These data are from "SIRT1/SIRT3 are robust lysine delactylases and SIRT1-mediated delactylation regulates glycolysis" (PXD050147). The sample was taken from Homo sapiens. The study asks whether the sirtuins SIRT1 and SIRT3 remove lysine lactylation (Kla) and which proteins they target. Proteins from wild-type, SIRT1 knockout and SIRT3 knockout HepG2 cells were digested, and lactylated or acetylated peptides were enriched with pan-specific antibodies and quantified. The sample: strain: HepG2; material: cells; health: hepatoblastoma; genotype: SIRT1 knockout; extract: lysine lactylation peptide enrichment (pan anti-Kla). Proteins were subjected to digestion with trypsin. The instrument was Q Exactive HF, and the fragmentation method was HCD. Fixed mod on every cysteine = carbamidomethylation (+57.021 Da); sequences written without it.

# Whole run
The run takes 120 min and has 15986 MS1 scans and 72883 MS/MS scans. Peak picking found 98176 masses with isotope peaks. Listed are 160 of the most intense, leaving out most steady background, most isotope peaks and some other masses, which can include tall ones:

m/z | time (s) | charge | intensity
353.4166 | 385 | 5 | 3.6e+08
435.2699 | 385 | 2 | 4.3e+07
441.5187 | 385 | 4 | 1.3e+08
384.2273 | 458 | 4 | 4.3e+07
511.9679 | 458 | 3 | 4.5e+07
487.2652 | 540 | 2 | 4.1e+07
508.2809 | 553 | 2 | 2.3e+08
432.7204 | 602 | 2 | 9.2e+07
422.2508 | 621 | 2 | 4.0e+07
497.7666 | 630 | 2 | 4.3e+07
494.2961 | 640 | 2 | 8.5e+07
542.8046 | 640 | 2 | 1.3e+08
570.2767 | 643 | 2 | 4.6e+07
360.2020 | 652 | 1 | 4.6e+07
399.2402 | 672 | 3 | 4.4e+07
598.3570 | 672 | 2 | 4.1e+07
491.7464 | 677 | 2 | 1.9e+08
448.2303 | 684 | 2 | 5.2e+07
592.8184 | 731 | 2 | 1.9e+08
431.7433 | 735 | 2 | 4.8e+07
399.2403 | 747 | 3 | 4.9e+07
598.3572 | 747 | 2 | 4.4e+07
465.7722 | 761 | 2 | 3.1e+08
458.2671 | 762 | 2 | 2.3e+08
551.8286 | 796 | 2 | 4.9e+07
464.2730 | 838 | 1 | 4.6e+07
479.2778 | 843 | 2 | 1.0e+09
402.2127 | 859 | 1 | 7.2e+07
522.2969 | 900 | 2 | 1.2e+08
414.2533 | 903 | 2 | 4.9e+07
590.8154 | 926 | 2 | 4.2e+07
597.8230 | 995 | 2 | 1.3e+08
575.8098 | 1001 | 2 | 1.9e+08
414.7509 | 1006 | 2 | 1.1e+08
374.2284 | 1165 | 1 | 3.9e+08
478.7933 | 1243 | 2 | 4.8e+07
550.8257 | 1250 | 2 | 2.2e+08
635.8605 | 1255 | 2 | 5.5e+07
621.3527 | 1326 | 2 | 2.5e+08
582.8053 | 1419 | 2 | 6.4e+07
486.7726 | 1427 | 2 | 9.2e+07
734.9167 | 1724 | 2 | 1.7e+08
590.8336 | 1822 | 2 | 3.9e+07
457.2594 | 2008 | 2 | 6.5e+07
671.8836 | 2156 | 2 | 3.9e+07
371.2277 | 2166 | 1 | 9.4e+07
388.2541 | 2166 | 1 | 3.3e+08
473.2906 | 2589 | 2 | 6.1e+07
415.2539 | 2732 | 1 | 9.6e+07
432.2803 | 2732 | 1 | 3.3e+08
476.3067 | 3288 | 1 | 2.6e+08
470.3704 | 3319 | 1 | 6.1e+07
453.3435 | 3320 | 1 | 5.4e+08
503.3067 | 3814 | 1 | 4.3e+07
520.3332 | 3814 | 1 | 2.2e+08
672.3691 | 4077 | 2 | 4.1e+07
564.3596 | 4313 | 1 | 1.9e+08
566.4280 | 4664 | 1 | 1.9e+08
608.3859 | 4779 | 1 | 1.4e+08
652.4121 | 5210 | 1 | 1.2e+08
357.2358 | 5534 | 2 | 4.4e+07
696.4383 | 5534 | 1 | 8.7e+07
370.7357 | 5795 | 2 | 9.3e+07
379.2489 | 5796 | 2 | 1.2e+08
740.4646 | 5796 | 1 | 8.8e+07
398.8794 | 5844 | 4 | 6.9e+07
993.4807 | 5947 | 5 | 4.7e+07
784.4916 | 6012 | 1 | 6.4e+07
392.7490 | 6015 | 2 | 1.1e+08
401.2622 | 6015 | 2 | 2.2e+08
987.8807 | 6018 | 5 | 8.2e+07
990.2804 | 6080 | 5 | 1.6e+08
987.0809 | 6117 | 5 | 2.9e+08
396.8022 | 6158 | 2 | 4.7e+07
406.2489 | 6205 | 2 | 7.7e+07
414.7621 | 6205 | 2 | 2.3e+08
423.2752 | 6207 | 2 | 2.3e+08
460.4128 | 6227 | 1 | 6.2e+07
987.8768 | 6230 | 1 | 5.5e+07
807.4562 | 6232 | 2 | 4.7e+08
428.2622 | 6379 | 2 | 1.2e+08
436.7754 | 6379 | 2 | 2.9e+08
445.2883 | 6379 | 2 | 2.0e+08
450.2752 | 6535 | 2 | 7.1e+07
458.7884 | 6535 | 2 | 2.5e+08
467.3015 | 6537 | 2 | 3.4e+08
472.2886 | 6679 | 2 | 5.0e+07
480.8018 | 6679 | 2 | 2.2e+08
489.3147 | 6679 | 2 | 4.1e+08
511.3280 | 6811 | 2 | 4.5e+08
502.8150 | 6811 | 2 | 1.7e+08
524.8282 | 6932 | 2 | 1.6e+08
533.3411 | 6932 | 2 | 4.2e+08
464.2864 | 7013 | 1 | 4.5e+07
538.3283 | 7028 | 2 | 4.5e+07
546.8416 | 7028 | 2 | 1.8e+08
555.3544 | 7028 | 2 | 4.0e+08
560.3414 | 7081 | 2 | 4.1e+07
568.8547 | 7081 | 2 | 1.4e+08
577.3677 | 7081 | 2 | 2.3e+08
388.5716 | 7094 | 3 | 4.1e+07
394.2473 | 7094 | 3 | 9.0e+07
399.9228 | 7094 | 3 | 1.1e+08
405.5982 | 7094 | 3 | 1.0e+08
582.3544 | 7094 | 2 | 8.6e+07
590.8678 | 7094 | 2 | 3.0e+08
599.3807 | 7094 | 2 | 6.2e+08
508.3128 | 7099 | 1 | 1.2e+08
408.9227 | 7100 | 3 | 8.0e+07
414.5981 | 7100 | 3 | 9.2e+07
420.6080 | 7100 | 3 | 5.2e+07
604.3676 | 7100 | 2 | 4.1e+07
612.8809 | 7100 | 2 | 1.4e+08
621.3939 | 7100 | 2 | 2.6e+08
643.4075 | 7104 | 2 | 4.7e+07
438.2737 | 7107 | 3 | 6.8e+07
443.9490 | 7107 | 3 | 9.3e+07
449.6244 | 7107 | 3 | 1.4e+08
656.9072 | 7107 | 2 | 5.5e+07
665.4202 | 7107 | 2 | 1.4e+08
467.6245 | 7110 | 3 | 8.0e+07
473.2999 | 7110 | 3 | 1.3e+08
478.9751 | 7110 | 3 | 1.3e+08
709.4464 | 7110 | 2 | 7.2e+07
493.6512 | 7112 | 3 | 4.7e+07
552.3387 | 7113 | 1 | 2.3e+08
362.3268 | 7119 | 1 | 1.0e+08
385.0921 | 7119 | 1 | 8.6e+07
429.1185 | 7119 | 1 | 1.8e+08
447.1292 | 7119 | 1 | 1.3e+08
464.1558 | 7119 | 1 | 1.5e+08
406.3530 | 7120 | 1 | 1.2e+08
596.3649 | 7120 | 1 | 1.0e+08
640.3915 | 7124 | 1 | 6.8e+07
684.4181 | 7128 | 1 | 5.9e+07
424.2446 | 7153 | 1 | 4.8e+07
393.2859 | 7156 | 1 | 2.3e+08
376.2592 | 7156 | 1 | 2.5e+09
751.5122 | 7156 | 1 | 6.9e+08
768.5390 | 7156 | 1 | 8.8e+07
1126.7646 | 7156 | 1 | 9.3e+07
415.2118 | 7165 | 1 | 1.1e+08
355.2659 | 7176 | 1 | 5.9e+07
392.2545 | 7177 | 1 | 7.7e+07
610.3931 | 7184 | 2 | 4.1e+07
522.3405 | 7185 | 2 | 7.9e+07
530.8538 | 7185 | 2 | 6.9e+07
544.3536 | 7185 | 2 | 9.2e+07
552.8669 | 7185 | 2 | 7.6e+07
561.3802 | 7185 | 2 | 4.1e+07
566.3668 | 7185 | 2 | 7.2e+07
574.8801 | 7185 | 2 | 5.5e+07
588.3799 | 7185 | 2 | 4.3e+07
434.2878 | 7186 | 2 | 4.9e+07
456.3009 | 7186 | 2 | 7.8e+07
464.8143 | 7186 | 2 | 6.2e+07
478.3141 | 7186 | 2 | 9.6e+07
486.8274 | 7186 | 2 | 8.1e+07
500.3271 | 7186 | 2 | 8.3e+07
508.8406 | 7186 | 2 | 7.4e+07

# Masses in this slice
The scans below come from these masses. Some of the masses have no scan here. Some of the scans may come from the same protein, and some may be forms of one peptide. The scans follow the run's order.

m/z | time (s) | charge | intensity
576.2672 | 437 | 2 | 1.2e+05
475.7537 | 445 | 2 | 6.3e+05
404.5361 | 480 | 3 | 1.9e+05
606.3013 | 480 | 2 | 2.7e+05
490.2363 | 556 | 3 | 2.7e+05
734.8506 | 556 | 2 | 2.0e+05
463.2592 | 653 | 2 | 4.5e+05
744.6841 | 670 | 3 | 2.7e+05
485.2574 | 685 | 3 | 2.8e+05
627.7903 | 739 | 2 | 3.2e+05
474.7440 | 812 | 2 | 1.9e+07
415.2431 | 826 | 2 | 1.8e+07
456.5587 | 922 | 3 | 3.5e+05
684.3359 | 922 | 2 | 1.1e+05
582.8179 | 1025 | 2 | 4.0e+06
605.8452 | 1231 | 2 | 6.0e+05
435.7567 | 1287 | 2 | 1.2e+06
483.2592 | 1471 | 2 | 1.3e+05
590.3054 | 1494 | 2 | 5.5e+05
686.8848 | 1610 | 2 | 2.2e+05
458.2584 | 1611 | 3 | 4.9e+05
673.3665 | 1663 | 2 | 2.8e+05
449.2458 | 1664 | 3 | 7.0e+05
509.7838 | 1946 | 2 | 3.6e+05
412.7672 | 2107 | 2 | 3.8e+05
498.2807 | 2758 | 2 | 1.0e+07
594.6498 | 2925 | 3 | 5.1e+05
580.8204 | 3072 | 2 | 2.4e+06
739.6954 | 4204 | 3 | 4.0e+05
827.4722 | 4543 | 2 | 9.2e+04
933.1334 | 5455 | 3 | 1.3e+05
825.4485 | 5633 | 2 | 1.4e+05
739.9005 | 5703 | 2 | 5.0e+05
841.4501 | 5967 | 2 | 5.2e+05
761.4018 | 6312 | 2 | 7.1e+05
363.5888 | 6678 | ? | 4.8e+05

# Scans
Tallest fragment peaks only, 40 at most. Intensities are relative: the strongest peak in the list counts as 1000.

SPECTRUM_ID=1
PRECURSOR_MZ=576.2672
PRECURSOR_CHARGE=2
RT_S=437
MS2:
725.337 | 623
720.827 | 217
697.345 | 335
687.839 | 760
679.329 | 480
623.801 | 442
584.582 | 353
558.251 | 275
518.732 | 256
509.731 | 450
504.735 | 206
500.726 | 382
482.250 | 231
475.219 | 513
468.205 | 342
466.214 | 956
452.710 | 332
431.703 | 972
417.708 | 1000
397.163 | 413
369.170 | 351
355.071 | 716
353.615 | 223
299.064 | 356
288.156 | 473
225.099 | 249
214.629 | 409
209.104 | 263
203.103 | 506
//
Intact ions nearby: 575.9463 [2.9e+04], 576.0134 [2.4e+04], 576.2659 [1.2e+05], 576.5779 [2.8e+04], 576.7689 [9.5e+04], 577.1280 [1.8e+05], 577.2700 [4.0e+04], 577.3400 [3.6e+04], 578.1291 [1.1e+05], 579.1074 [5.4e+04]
Leading candidate: MGAHAGK[Lactyl]HSSP
Conf.: very likely
Close rivals: nothing close
Labelled peaks:
ion	m/z
y2	203.103
a4	369.170
b4	397.163
b8++	431.703
b9-H2O++	466.214
b5	468.205
b9++	475.219
b10-H2O++	509.731
b10++	518.732
a7	697.345
b7	725.337

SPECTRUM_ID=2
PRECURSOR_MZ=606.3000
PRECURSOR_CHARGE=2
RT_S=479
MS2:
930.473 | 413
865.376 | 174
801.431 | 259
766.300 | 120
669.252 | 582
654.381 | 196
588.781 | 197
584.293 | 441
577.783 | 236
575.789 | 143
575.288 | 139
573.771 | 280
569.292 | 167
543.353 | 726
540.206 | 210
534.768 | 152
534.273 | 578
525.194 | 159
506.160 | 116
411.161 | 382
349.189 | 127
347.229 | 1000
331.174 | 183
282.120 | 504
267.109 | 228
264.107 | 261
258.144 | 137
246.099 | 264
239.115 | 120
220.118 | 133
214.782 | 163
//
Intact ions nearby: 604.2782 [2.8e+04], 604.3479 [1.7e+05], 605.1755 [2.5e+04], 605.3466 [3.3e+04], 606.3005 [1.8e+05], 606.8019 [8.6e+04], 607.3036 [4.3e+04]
Leading candidate: GSHEEEPVK[Lactyl]K
Conf.: likely
Close rivals: GSHEEEPVKK[Lactyl] (long shot)
The site of the modification is ambiguous.
Labelled peaks under the best match:
ion	m/z
HE-CO internal	239.115
b3-H2O	264.107
HE internal	267.109
b3	282.120
y2	347.229
b4	411.161
HEEE internal	525.194
y8++	534.273
b5	540.206
y4	543.353
y9++	577.783
y5-H2O	654.381
b6	669.252
b7	766.300
y6	801.431
b8	865.376
y7	930.473

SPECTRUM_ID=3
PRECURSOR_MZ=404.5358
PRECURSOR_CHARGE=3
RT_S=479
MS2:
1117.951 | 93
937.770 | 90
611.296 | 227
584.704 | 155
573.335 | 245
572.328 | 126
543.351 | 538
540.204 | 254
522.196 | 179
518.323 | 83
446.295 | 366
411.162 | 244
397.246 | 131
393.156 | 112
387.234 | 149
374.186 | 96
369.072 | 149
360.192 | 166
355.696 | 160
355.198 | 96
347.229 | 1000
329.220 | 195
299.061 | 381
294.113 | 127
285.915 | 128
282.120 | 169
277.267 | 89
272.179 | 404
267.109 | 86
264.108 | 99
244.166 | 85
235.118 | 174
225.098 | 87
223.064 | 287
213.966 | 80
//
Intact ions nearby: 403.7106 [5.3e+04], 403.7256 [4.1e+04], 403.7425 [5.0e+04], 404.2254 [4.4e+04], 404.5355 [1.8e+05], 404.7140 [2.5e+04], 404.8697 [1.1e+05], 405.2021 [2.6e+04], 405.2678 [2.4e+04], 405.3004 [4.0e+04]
Leading candidate: GSHEEEPVK[Lactyl]K
Conf.: likely
Close rivals: GSHEEEPVKK[Lactyl] (long shot)
The site of the modification is ambiguous.
Labelled peaks under the best match:
ion	m/z
SH internal	225.098
b3-H2O	264.108
HE internal	267.109
y4++	272.179
b3	282.120
y2-H2O	329.220
y2	347.229
b4-H2O	393.156
PVK[Lactyl] internal	397.246
b4	411.162
y3	446.295
b5-H2O	522.196
b5	540.204
y4	543.351

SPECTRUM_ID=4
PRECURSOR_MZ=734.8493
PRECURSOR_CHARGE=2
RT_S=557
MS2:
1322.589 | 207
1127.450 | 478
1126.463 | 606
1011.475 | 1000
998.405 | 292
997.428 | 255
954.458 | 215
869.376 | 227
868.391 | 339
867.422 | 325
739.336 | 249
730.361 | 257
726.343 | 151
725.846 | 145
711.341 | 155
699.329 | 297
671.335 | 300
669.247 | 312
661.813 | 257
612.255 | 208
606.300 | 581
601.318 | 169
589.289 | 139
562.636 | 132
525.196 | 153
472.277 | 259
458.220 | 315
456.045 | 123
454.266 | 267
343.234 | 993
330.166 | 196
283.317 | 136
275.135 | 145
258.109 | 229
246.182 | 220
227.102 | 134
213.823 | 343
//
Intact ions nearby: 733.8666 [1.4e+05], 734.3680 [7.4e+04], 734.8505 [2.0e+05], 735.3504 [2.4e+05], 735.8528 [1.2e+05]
Leading candidate: AGEK[Lactyl]GSHEEEPVK
Conf.: very likely
Close rivals: nothing close
Labelled peaks:
ion	m/z
EP internal	227.102
y2	246.182
b3	258.109
EK[Lactyl] internal	330.166
y3	343.234
y4-H2O	454.266
b4	458.220
y4	472.277
HEEE internal	525.196
y5	601.318
y10++	606.300
b11++	612.255
y11-H2O++	661.813
y12++	699.329
a7	711.341
prec-H2O++	725.846
prec-NH3++	726.343
y6	730.361
b7	739.336
y7	867.422
b8	868.391
y8	954.458
b9	997.428
y9	1011.475
b10	1126.463
b12	1322.589

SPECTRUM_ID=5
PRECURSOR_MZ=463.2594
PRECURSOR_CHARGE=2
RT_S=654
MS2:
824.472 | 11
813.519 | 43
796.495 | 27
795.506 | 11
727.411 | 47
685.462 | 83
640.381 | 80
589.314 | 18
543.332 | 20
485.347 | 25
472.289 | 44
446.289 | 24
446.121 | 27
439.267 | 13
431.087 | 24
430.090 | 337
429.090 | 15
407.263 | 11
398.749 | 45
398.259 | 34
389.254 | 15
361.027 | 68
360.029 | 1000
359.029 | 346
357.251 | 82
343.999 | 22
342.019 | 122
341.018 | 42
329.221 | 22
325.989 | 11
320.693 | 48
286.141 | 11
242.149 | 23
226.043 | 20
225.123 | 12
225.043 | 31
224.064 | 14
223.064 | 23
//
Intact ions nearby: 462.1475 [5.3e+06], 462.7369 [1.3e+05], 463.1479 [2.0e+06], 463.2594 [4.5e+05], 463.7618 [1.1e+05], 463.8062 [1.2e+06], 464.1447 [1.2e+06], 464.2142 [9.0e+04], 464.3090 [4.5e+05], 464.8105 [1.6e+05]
Leading candidate: TPSPAPK[Lactyl]R
Conf.: toss-up
Close rivals: nothing close
Labelled peaks:
ion	m/z
b3	286.141
y5++	320.693
y3	472.289
y4	543.332
y5	640.381
y6	727.411
y7	824.472

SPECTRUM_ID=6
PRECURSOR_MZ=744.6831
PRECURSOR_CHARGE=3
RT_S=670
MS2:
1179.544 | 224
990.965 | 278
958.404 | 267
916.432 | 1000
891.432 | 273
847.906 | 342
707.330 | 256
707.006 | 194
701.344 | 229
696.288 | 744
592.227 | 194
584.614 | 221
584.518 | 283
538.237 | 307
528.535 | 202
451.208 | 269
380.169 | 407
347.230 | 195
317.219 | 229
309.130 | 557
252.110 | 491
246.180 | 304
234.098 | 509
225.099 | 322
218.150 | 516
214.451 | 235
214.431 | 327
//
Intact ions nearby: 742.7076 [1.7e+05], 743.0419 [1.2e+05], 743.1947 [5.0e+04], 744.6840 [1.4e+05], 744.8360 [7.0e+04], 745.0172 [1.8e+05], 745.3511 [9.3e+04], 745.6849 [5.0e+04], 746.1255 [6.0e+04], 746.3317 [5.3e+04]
Leading candidate: GGHGAASPSEK[Lactyl]GAHPSGGADDVAK
Conf.: long shot
Close rivals: nothing close
Labelled peaks:
ion	m/z
y2	218.150
b3-H2O	234.098
b3	252.110
b4	309.130
y3	317.219
b5	380.169
b6	451.208
b7	538.237
b15++	707.330
y17++	847.906
y18++	891.432
y10	916.432
b21++	958.404
y21++	990.965
b13	1179.544

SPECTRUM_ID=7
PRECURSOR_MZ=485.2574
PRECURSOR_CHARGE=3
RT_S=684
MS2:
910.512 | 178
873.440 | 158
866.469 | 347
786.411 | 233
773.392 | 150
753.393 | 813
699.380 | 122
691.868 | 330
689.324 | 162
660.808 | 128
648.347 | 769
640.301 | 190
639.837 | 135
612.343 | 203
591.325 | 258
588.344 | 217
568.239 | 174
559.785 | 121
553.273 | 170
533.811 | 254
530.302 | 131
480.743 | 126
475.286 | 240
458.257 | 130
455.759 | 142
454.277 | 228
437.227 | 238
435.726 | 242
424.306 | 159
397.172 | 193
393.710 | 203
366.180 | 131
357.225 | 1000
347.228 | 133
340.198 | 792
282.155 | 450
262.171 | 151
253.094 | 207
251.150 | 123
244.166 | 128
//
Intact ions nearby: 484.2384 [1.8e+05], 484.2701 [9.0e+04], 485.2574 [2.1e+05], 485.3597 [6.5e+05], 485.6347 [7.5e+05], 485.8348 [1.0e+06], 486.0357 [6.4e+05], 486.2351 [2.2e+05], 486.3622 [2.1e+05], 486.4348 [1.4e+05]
Leading candidate: no confident match

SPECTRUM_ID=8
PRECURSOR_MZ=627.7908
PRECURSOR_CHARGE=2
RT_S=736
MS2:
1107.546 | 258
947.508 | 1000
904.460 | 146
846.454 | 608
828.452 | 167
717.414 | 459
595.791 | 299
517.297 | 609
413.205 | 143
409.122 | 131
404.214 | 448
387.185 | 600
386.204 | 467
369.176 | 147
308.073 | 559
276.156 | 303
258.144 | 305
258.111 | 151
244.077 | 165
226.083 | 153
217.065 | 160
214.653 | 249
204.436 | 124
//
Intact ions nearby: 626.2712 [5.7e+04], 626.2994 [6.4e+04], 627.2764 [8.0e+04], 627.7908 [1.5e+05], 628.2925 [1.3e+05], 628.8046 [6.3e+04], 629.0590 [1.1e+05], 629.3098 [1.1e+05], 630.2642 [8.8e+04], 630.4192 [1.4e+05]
Leading candidate: M[Oxidation]CTEK[Lactyl]IQEK
Conf.: very likely
Close rivals: nothing close
Labelled peaks:
ion	m/z
b2-CH4SO	244.077
QE internal	258.111
y2-H2O	258.144
y2	276.156
b2	308.073
y3-H2O	386.204
y3-NH3	387.185
y3	404.214
b3	409.122
y4	517.297
prec-CH4SO++	595.791
y5	717.414
y6-H2O	828.452
y6	846.454
y7	947.508
y8	1107.546

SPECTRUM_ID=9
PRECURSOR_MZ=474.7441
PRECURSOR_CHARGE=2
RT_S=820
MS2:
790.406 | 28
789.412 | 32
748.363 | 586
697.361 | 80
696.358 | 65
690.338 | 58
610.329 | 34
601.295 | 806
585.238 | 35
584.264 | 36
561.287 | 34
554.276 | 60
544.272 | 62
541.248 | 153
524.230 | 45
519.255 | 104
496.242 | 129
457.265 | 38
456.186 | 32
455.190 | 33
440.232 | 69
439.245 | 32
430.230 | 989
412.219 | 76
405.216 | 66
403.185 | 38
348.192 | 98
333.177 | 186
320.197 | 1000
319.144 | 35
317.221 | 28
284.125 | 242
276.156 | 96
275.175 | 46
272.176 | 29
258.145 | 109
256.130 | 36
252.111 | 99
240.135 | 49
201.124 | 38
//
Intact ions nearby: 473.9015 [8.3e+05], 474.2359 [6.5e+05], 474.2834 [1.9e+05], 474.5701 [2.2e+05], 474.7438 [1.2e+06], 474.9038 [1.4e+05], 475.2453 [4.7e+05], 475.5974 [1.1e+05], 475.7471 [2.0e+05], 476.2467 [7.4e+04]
Leading candidate: K[Lactyl]FGNPGEK
Conf.: likely
Close rivals: nothing close
Labelled peaks:
ion	m/z
y2-H2O	258.145
y2	276.156
PGE internal	284.125
a2	320.197
y3	333.177
b2	348.192
b3	405.216
y4-H2O	412.219
y4	430.230
b4	519.255
y5	544.272
y6-NH3	584.264
y6	601.295
y7	748.363

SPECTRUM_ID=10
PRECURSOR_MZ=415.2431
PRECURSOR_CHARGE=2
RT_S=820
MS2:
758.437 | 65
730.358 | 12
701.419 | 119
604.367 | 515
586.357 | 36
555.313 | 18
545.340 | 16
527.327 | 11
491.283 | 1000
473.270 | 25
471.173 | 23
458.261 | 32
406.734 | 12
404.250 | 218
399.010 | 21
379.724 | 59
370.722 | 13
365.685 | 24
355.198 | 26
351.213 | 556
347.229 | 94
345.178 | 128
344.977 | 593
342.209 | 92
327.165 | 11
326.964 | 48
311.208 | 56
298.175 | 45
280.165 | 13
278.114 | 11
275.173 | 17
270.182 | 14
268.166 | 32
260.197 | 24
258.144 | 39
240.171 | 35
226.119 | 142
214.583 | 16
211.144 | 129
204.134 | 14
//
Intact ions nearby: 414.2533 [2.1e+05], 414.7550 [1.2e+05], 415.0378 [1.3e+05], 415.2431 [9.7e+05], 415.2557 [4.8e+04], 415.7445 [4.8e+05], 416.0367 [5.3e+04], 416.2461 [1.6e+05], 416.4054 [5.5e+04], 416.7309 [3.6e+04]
Leading candidate: AGPLSGK[Lactyl]K
Conf.: toss-up
Close rivals: AGPLSGKK[Lactyl] (long shot)
The site of the modification is ambiguous.
Labelled peaks under the best match:
ion	m/z
PL internal	211.144
b3	226.119
GK[Lactyl] internal	258.144
GPL internal	268.166
PLS-H2O internal	280.165
PLS internal	298.175
SGK[Lactyl]-H2O internal	327.165
y6-H2O++	342.209
SGK[Lactyl] internal	345.178
y2	347.229
y6++	351.213
GPLS internal	355.198
y7-H2O++	370.722
y7++	379.724
y3	404.250
LSGK[Lactyl] internal	458.261
y4-H2O	473.270
y4	491.283
PLSGK[Lactyl] internal	555.313
y5-H2O	586.357
y5	604.367
y6	701.419
y7	758.437

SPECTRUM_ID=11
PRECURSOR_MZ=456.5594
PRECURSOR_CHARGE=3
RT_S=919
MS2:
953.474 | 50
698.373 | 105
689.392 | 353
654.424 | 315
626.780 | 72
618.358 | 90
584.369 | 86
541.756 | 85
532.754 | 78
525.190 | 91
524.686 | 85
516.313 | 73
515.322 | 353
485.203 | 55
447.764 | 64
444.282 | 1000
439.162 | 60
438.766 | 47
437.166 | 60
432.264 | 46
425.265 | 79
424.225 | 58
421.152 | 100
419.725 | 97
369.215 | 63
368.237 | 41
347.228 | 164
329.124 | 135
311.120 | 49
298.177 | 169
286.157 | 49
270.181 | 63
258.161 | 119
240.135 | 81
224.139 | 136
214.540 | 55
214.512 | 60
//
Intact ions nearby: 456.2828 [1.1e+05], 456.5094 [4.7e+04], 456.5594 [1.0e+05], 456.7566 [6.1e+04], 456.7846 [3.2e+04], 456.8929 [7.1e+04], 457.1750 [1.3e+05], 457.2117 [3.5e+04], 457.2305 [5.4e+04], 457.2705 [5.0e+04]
Leading candidate: VWEDGEHPAK[Lactyl]K
Conf.: very likely
Close rivals: nothing close
Labelled peaks:
ion	m/z
y4++	258.161
b2	286.157
y2	347.228
PAK[Lactyl] internal	369.215
y7++	419.725
y4	515.322
y9-H2O++	532.754
y9++	541.756
y8	953.474

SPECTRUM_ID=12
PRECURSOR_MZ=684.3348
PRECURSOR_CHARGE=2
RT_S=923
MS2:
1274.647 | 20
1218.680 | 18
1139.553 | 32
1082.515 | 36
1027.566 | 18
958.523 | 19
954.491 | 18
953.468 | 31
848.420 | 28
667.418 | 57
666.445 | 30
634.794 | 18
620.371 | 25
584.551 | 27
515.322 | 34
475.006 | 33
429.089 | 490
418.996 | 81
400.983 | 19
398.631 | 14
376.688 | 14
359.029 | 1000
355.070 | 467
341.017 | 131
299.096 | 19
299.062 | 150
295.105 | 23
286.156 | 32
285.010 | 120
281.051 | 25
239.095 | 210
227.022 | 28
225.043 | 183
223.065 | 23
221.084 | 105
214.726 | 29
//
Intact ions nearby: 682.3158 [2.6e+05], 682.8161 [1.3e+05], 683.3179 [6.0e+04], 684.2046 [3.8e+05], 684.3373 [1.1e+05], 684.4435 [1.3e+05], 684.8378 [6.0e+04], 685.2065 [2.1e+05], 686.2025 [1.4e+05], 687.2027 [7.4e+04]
Leading candidate: VWEDGEHPAKK[Lactyl]
Conf.: long shot
Close rivals: VWEDGEHPAK[Lactyl]K (long shot)
The site of the modification is ambiguous.
Labelled peaks under the best match:
ion	m/z
b2	286.156
y4	515.322
y10++	634.794
y8	953.468
y9	1082.515

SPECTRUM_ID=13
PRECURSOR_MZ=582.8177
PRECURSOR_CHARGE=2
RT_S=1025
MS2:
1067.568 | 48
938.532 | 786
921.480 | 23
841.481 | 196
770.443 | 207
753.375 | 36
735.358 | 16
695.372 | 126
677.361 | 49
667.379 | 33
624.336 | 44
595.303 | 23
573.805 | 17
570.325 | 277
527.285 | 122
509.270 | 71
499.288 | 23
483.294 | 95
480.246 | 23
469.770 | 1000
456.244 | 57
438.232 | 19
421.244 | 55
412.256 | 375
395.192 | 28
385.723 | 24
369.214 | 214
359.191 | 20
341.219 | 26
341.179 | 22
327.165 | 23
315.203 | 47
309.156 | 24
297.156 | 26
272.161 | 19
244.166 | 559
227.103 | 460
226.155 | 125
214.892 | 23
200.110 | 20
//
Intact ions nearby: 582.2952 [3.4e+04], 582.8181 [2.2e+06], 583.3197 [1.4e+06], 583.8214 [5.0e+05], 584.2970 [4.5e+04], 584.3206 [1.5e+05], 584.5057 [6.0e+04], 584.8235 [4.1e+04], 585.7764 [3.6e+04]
Leading candidate: PEPAK[Lactyl]SAPAPK
Conf.: likely
Close rivals: nothing close
Labelled peaks:
ion	m/z
y2-H2O	226.155
b2	227.103
y2	244.166
AK[Lactyl] internal	272.161
y3	315.203
SAPA internal	327.165
AK[Lactyl]S internal	359.191
PAK[Lactyl] internal	369.214
y7++	385.723
b4	395.192
y4	412.256
y8++	421.244
PAK[Lactyl]S internal	456.244
y9++	469.770
y5	483.294
PAK[Lactyl]SA internal	527.285
y6	570.325
PAK[Lactyl]SAP internal	624.336
b7	753.375
y7	770.443
y8	841.481
y9	938.532
y10	1067.568

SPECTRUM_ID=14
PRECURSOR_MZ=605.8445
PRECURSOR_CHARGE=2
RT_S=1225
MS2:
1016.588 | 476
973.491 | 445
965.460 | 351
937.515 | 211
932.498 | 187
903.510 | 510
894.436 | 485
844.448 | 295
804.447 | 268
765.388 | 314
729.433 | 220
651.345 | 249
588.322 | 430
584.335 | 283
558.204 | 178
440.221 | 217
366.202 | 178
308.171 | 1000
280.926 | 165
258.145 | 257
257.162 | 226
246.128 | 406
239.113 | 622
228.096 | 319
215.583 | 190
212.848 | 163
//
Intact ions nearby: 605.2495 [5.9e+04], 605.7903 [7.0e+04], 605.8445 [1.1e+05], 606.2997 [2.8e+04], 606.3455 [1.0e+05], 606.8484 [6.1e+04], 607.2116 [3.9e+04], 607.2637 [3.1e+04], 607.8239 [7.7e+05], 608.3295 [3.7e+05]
Leading candidate: GHLVK[Lactyl]SELQK
Conf.: long shot
Close rivals: nothing close
Labelled peaks:
ion	m/z
y2-H2O	257.162
y2-NH3	258.145
b3	308.171
y6	804.447
y7	903.510
y8	1016.588

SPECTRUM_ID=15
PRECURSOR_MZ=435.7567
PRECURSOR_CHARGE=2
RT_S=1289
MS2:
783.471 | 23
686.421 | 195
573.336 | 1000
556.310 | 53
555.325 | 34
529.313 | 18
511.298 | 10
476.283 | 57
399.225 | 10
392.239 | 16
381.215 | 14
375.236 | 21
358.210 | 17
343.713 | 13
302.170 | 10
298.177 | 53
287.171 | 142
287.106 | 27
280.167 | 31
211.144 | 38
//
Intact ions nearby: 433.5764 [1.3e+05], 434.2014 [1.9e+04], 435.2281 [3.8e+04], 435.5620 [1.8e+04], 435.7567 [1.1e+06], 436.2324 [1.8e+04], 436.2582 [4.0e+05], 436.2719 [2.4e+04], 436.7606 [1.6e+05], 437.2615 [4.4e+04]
Leading candidate: SPLPTK[Lactyl]R
Conf.: very likely
Close rivals: nothing close
Labelled peaks:
ion	m/z
PL internal	211.144
b3-H2O	280.167
y4++	287.171
b3	298.177
TK[Lactyl] internal	302.170
y5++	343.713
y2-NH3	358.210
y2	375.236
PTK[Lactyl]-H2O internal	381.215
y6++	392.239
PTK[Lactyl] internal	399.225
y3	476.283
y4-H2O	555.325
y4-NH3	556.310
y4	573.336
y5	686.421
y6	783.471

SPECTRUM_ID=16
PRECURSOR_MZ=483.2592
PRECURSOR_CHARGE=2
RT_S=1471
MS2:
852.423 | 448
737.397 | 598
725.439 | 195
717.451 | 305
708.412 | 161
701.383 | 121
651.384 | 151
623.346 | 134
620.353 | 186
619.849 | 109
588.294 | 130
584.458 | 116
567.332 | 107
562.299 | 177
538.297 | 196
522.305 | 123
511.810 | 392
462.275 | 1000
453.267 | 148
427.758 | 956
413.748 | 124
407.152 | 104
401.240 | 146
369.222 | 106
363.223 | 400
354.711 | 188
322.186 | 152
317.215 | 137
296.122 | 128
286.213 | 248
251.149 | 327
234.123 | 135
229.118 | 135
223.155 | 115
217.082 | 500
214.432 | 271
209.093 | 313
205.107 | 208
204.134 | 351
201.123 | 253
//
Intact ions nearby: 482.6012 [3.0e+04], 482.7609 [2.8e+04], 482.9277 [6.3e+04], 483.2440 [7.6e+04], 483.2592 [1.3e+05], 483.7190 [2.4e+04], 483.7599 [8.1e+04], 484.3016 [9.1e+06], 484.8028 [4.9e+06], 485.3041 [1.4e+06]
Leading candidate: LDNTK[Lactyl]FR
Conf.: likely
Close rivals: nothing close
Labelled peaks:
ion	m/z
a2	201.123
b2	229.118
y2	322.186
y3	522.305
y4	623.346
y5	737.397
y6	852.423

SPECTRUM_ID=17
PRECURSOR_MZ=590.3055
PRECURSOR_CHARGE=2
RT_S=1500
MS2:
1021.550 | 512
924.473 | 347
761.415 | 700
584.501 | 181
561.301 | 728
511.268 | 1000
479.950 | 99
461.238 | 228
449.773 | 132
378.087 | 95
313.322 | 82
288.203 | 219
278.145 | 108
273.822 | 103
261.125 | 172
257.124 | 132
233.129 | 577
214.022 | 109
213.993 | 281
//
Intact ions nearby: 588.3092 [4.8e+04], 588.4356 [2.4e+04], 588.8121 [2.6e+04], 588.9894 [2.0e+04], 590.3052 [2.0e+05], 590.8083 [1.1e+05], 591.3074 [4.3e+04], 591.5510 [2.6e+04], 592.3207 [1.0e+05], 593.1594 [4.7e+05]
Leading candidate: SAPYK[Lactyl]GSEIR
Conf.: very likely
Close rivals: nothing close
Labelled peaks:
ion	m/z
PY-CO internal	233.129
PY internal	261.125
y2	288.203
PYK[Lactyl] internal	461.238
y8++	511.268
y5	561.301
y6	761.415
y7	924.473
y8	1021.550

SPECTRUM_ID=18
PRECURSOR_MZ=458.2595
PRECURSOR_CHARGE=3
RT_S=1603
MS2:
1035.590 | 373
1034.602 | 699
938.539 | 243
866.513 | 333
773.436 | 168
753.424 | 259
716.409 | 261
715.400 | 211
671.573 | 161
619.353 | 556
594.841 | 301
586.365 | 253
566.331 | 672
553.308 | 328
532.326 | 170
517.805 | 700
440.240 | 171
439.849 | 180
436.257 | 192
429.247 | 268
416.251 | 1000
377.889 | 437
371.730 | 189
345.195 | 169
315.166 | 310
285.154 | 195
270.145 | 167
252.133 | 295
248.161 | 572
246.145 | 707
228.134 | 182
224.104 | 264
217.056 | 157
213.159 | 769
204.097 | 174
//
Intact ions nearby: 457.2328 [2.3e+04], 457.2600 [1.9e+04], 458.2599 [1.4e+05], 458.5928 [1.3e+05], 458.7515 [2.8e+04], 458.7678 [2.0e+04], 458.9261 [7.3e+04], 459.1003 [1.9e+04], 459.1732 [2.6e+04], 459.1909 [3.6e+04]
Leading candidate: SPGPPALK[Lactyl]HPATK
Conf.: very likely
Close rivals: nothing close
Labelled peaks:
ion	m/z
b3-H2O	224.104
y2	248.161
PGP internal	252.133
PAT internal	270.145
y10+++	377.889
y4	416.251
y12+++	429.247
y9++	517.805
y5	553.308
y10++	566.331
y11++	594.841
PALK[Lactyl]H internal	619.353
PPALK[Lactyl]H internal	716.409
y6	753.424
y7	866.513
y9	1034.602

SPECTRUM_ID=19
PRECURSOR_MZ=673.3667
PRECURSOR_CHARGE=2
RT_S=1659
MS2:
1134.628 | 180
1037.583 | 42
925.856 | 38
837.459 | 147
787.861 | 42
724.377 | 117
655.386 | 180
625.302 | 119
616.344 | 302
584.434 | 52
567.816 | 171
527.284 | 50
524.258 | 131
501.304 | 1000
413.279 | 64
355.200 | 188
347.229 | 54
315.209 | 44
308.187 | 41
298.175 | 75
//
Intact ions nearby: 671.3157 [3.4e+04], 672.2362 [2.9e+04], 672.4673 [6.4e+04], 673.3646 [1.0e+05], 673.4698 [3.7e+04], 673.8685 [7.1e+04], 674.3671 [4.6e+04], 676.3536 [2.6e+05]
Leading candidate: NPPK[Lactyl]LVTPHDR
Conf.: very likely
Close rivals: nothing close
Labelled peaks:
ion	m/z
VTP internal	298.175
K[Lactyl]LV internal	413.279
y4	524.258
y9++	567.816
y10++	616.344
y5	625.302
y6	724.377
y7	837.459
y8	1037.583
y9	1134.628

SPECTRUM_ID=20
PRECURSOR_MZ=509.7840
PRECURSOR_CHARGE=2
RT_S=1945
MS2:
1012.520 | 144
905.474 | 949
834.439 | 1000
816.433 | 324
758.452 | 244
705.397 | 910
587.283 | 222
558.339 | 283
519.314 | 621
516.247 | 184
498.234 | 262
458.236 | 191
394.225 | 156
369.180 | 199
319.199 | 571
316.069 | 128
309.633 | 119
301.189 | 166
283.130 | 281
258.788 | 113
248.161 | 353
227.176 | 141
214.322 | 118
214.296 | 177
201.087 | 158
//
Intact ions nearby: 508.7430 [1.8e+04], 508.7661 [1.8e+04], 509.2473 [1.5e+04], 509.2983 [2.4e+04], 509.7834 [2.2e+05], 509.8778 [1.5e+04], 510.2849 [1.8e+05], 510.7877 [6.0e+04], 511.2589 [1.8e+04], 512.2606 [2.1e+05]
Leading candidate: LAEWK[Lactyl]ATK
Conf.: very likely
Close rivals: nothing close
Labelled peaks:
ion	m/z
AE internal	201.087
y2	248.161
y3-H2O	301.189
y3	319.199
EWK[Lactyl]-H2O internal	498.234
EWK[Lactyl] internal	516.247
y4	519.314
AEWK[Lactyl] internal	587.283
y5	705.397
y6-H2O	816.433
y6	834.439
y7	905.474

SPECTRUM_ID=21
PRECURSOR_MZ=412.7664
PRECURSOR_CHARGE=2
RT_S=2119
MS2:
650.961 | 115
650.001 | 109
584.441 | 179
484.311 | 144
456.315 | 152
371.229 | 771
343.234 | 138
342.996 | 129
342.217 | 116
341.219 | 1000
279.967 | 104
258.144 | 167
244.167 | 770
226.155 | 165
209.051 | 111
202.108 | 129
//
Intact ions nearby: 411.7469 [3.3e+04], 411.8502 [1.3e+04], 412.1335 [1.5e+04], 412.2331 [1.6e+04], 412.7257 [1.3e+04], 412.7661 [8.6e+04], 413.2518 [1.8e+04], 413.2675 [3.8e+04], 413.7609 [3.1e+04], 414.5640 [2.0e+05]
Leading candidate: K[Lactyl]GILPPK
Conf.: very likely
Close rivals: nothing close
Labelled peaks:
ion	m/z
y2-H2O	226.155
y2	244.167
b2	258.144
y3	341.219
a3	343.234
b3	371.229
a4	456.315
b4	484.311

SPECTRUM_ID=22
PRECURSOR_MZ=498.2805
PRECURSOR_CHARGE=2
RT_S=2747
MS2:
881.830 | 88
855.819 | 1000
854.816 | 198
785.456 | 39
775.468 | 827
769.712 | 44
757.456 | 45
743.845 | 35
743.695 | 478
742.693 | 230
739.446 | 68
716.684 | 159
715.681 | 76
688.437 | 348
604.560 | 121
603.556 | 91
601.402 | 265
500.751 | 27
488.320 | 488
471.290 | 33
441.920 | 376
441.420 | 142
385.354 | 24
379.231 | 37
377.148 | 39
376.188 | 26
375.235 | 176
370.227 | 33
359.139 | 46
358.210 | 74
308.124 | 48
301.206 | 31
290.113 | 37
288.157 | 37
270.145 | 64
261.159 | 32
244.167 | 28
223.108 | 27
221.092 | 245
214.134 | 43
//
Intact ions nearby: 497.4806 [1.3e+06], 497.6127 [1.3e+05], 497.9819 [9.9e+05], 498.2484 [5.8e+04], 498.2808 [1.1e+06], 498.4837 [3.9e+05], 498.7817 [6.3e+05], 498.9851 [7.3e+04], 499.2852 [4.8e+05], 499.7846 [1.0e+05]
Leading candidate: GYSSLLK[Lactyl]R
Conf.: likely
Close rivals: nothing close
Labelled peaks:
ion	m/z
b2	221.092
SSL-H2O internal	270.145
SSL internal	288.157
b3-H2O	290.113
y4++	301.206
b3	308.124
y2-NH3	358.210
y2	375.235
b4-H2O	377.148
y6-H2O++	379.231
y3-NH3	471.290
y3	488.320
y4	601.402
y5	688.437
y6-H2O	757.456
y6	775.468

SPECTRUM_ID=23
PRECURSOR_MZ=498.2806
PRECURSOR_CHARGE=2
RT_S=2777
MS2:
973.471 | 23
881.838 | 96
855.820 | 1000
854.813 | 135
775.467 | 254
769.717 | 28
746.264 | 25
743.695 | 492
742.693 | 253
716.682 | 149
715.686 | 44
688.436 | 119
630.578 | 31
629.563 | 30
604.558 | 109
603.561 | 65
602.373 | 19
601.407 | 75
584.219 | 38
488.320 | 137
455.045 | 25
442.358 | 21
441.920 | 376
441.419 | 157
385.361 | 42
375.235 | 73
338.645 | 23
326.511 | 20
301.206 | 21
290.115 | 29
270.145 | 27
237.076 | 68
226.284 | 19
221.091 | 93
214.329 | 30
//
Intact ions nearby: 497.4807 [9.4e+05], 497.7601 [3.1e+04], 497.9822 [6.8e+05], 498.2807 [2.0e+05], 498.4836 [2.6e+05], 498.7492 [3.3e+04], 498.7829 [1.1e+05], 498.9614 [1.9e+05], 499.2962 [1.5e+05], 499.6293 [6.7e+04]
Leading candidate: GYSSLLK[Lactyl]R
Conf.: likely
Close rivals: nothing close
Labelled peaks:
ion	m/z
b2	221.091
b3-H2O	290.115
y4++	301.206
y2	375.235
y3	488.320
y4	601.407
y5	688.436
y6	775.467

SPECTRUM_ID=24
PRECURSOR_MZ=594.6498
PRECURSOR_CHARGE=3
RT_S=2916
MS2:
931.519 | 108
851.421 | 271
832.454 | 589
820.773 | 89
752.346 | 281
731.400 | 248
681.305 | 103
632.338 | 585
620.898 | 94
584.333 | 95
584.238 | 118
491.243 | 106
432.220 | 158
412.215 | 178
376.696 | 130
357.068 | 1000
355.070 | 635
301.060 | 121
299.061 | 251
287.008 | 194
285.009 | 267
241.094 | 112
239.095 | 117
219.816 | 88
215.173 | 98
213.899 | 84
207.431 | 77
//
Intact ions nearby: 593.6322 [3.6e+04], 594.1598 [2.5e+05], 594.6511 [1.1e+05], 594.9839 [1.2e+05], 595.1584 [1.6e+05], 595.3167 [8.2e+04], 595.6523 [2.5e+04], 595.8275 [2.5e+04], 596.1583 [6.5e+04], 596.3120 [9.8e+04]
Leading candidate: APGQHGGFVVTVK[Lactyl]QER
Conf.: toss-up
Close rivals: nothing close
Labelled peaks:
ion	m/z
y3	432.220
b5	491.243
y4	632.338
y5	731.400
b8	752.346
y6	832.454
b9	851.421
y7	931.519

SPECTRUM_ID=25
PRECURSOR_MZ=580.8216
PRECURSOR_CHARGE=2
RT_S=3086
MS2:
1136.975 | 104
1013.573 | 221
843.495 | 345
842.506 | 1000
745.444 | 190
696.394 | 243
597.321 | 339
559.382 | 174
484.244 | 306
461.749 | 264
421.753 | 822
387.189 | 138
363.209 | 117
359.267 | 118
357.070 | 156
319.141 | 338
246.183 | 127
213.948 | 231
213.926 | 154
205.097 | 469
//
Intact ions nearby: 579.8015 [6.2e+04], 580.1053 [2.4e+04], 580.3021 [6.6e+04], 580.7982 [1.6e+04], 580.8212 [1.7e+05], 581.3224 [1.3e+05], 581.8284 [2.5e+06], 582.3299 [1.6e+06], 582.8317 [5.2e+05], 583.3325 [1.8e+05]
Leading candidate: FGNPGEK[Lactyl]LVK
Conf.: likely
Close rivals: nothing close
Labelled peaks:
ion	m/z
b2	205.097
y2	246.183
b3	319.141
y3	359.267
GEK[Lactyl] internal	387.189
y7++	421.753
PGEK[Lactyl] internal	484.244
y4	559.382
PGEK[Lactyl]LV internal	696.394
y6	745.444
y7	842.506
y9	1013.573

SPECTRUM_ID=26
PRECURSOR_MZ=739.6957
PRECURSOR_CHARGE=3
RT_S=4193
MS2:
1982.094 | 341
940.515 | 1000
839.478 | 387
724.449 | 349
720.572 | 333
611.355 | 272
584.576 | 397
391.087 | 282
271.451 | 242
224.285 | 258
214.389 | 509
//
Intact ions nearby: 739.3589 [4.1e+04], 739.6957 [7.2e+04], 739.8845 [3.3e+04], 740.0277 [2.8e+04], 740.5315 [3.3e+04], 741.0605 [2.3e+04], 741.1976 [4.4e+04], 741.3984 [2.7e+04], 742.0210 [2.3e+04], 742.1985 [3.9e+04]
Leading candidate: K[Lactyl]PTDGASSSNCVTDISHLVR with an M+1 precursor
Conf.: toss-up
Close rivals: nothing close
Labelled peaks:
ion	m/z
y5	611.355
y6	724.449
y7	839.478
y8	940.515

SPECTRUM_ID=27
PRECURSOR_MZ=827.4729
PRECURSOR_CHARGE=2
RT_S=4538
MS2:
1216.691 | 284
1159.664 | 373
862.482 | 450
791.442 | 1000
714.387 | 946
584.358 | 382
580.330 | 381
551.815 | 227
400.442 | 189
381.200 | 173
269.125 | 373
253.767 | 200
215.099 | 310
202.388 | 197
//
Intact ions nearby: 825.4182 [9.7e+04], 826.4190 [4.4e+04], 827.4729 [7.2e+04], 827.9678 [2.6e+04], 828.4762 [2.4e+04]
Leading candidate: ILPNGPK[Lactyl]APVTGYVR
Conf.: toss-up
Close rivals: nothing close
Labelled peaks:
ion	m/z
PNG internal	269.125
y10++	580.330
y13++	714.387
y7	791.442
y8	862.482
y10	1159.664
y11	1216.691

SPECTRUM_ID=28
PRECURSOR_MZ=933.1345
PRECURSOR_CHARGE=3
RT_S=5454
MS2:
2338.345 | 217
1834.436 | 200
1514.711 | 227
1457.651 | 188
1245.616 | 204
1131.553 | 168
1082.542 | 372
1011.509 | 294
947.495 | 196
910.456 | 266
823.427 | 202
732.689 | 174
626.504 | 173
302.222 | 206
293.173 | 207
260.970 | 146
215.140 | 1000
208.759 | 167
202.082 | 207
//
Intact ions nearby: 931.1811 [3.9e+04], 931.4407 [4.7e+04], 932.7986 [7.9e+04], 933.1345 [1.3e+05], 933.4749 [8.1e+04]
Leading candidate: EISNSDGTRPVGMLGK[Lactyl]ATSTSDM[Oxidation]LLK with an M+1 precursor
Conf.: toss-up
Close rivals: nothing close
Labelled peaks:
ion	m/z
SN internal	202.082
a2	215.140
y7	823.427
y8	910.456
y9	1011.509
y10	1082.542
b15	1514.711

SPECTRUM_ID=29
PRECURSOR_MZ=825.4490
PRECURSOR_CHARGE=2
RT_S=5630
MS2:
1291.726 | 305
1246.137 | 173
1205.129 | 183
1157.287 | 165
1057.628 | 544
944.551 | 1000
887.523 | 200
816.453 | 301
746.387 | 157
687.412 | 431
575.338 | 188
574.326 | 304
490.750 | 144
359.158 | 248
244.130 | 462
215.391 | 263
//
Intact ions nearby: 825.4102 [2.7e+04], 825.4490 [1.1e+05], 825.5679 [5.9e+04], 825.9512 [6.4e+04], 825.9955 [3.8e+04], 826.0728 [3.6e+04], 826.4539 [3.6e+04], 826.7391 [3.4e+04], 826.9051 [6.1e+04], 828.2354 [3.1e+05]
Leading candidate: KDDSFLGK[Lactyl]LGGTLAR
Conf.: likely
Close rivals: nothing close
Labelled peaks:
ion	m/z
b2	244.130
b3	359.158
y6	574.326
y7	687.412
y8	887.523
y9	944.551
y10	1057.628
y12	1291.726

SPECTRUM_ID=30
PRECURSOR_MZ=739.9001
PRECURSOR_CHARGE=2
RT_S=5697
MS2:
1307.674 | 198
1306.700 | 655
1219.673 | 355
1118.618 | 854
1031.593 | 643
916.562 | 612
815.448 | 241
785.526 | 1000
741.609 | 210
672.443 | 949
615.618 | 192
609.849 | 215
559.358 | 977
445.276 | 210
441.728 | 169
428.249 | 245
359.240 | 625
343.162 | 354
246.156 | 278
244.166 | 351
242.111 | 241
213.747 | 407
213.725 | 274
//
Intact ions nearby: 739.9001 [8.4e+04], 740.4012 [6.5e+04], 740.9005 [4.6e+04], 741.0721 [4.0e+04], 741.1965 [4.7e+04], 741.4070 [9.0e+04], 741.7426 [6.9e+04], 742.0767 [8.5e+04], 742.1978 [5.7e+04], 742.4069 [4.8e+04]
Leading candidate: ATSTSDMLLK[Lactyl]LAR
Conf.: likely
Close rivals: nothing close
Labelled peaks:
ion	m/z
b3-H2O	242.111
y2	246.156
b4-H2O	343.162
y3	359.240
y4	559.358
y5	672.443
y6	785.526
y7	916.562
y8	1031.593
y9	1118.618
y10	1219.673
y11	1306.700

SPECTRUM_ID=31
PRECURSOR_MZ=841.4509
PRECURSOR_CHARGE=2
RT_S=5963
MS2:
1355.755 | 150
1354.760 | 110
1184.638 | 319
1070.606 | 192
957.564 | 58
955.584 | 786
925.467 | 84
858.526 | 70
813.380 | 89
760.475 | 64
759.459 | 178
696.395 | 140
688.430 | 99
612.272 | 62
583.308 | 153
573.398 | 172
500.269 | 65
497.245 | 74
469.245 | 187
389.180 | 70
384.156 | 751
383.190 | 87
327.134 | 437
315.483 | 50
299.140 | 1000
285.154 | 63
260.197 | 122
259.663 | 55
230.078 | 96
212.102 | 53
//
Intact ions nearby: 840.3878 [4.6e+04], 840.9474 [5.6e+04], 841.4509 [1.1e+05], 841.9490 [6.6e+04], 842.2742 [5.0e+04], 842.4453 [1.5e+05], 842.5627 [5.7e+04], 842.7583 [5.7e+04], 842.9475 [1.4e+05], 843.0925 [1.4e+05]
Leading candidate: YYGINDPVADK[Lactyl]LLK with an M+1 precursor
Conf.: very likely
Close rivals: nothing close
Labelled peaks:
ion	m/z
ND internal	230.078
y2	260.197
GIN internal	285.154
a2	299.140
b2	327.134
DPVA internal	383.190
b3	384.156
a4	469.245
b4	497.245
ADK[Lactyl]L internal	500.269
y4	573.398
PVADK[Lactyl] internal	583.308
y5	688.430
PVADK[Lactyl]L internal	696.395
y6	759.459
y7	858.526
y8	955.584
y9	1070.606
y10	1184.638
y12	1354.760
y12 isotope	1355.755

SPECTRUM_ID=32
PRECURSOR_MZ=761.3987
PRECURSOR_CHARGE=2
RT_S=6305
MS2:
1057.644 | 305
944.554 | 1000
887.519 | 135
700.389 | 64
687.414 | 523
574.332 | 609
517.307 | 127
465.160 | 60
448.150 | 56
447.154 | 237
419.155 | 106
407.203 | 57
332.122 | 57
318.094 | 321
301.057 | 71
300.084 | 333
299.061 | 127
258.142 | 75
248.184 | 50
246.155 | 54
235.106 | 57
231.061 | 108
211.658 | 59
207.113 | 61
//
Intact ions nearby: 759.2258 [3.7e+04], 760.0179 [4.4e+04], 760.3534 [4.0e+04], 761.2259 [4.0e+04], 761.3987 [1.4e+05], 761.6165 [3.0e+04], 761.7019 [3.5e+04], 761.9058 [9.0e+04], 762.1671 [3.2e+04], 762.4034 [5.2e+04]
Leading candidate: DDSFLGK[Lactyl]LGGTLAR
Conf.: likely
Close rivals: nothing close
Labelled peaks:
ion	m/z
SF-CO internal	207.113
b2	231.061
SF internal	235.106
y2	246.155
GK[Lactyl] internal	258.142
b3-H2O	300.084
b3	318.094
b4-H2O	447.154
b4	465.160
y5	517.307
y6	574.332
y7	687.414
y8	887.519
y9	944.554
y10	1057.644

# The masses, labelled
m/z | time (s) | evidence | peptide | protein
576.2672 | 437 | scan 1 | MGAHAGK[Lactyl]HSSP | RBM22
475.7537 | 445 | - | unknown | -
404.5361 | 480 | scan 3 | GSHEEEPVK[Lactyl]K (site uncertain) | HMG20B
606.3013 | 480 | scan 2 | GSHEEEPVK[Lactyl]K (site uncertain) | HMG20B
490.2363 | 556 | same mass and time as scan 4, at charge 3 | AGEK[Lactyl]GSHEEEPVK | HMG20B
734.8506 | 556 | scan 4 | AGEK[Lactyl]GSHEEEPVK | HMG20B
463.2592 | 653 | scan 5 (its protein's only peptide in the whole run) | TPSPAPK[Lactyl]R (only a guess) | NSUN5P2 (or a close relative), if the peptide is right (rests on one peptide)
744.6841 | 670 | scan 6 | GGHGAASPSEK[Lactyl]GAHPSGGADDVAK (only a guess) | CKAP4, if the peptide is right
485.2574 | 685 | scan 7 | unknown | -
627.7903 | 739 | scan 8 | M[Oxidation]CTEK[Lactyl]IQEK | HMG20B
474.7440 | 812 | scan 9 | K[Lactyl]FGNPGEK (uncertain) | DDX5, if the peptide is right
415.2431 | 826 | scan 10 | AGPLSGK[Lactyl]K (uncertain) | DDX5, if the peptide is right
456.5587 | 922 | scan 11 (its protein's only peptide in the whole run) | VWEDGEHPAK[Lactyl]K | PUS1 (rests on one peptide)
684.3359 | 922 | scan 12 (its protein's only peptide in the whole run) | VWEDGEHPAKK[Lactyl] (only a guess) | PUS1, if the peptide is right (rests on one peptide)
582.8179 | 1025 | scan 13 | PEPAK[Lactyl]SAPAPK (uncertain) | H2BC11 (or a close relative), if the peptide is right
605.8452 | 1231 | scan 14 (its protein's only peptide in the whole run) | GHLVK[Lactyl]SELQK (only a guess) | C1orf174, if the peptide is right (rests on one peptide)
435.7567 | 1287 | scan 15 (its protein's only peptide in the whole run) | SPLPTK[Lactyl]R | HMCES (or a close relative) (rests on one peptide)
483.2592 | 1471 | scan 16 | LDNTK[Lactyl]FR (uncertain) | SRSF1, if the peptide is right
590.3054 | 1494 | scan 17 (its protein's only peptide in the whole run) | SAPYK[Lactyl]GSEIR | CCNL2 (rests on one peptide)
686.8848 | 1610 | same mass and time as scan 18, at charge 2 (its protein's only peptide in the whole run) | SPGPPALK[Lactyl]HPATK | IRF2BP1 (rests on one peptide)
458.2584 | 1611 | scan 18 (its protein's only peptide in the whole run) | SPGPPALK[Lactyl]HPATK | IRF2BP1 (rests on one peptide)
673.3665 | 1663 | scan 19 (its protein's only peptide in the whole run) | NPPK[Lactyl]LVTPHDR | SHC1 (rests on one peptide)
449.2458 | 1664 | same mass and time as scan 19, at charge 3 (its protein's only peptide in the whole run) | NPPK[Lactyl]LVTPHDR | SHC1 (rests on one peptide)
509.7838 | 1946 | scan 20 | LAEWK[Lactyl]ATK | PDCL3
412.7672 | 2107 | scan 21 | K[Lactyl]GILPPK | PDCL3
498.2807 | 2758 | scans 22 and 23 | GYSSLLK[Lactyl]R (uncertain) | DDX5, if the peptide is right
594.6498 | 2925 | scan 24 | APGQHGGFVVTVK[Lactyl]QER (only a guess) | HMG20B, if the peptide is right
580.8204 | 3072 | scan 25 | FGNPGEK[Lactyl]LVK (uncertain) | DDX5, if the peptide is right
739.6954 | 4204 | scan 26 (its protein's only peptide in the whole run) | K[Lactyl]PTDGASSSNCVTDISHLVR with an M+1 precursor (only a guess) | NASP, if the peptide is right (rests on one peptide)
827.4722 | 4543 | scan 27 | ILPNGPK[Lactyl]APVTGYVR (only a guess) | HMG20B, if the peptide is right
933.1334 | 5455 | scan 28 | EISNSDGTRPVGMLGK[Lactyl]ATSTSDM[Oxidation]LLK with an M+1 precursor (only a guess) | RBM22, if the peptide is right
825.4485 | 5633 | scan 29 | KDDSFLGK[Lactyl]LGGTLAR (uncertain) | PARVA, if the peptide is right
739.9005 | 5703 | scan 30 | ATSTSDMLLK[Lactyl]LAR (uncertain) | RBM22, if the peptide is right
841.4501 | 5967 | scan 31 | YYGINDPVADK[Lactyl]LLK with an M+1 precursor | RBM22
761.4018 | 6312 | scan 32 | DDSFLGK[Lactyl]LGGTLAR (uncertain) | PARVA, if the peptide is right
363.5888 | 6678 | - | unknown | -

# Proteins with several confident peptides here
- Scans 1 and 31: 2 peptides of Pre-mRNA-splicing factor RBM22 (RBM22, Q9NW64). These scans cover residues 202-215 and 410-420 of its 420 residues. Scans 28 and 30 may belong here too.
- Scans 2, 3, 4 and 8: 3 peptides of SWI/SNF-related matrix-associated actin-dependent regulator of chromatin subfamily E member 1-related (HMG20B, Q9P0W2). These scans cover residues 40-53 and 145-153 of its 317 residues. Scans 24 and 27 may belong here too.
- Scans 20 and 21: 2 peptides of Phosducin-like protein 3 (PDCL3, Q9H2J4). These scans cover residues 17-23 and 79-86 of its 239 residues.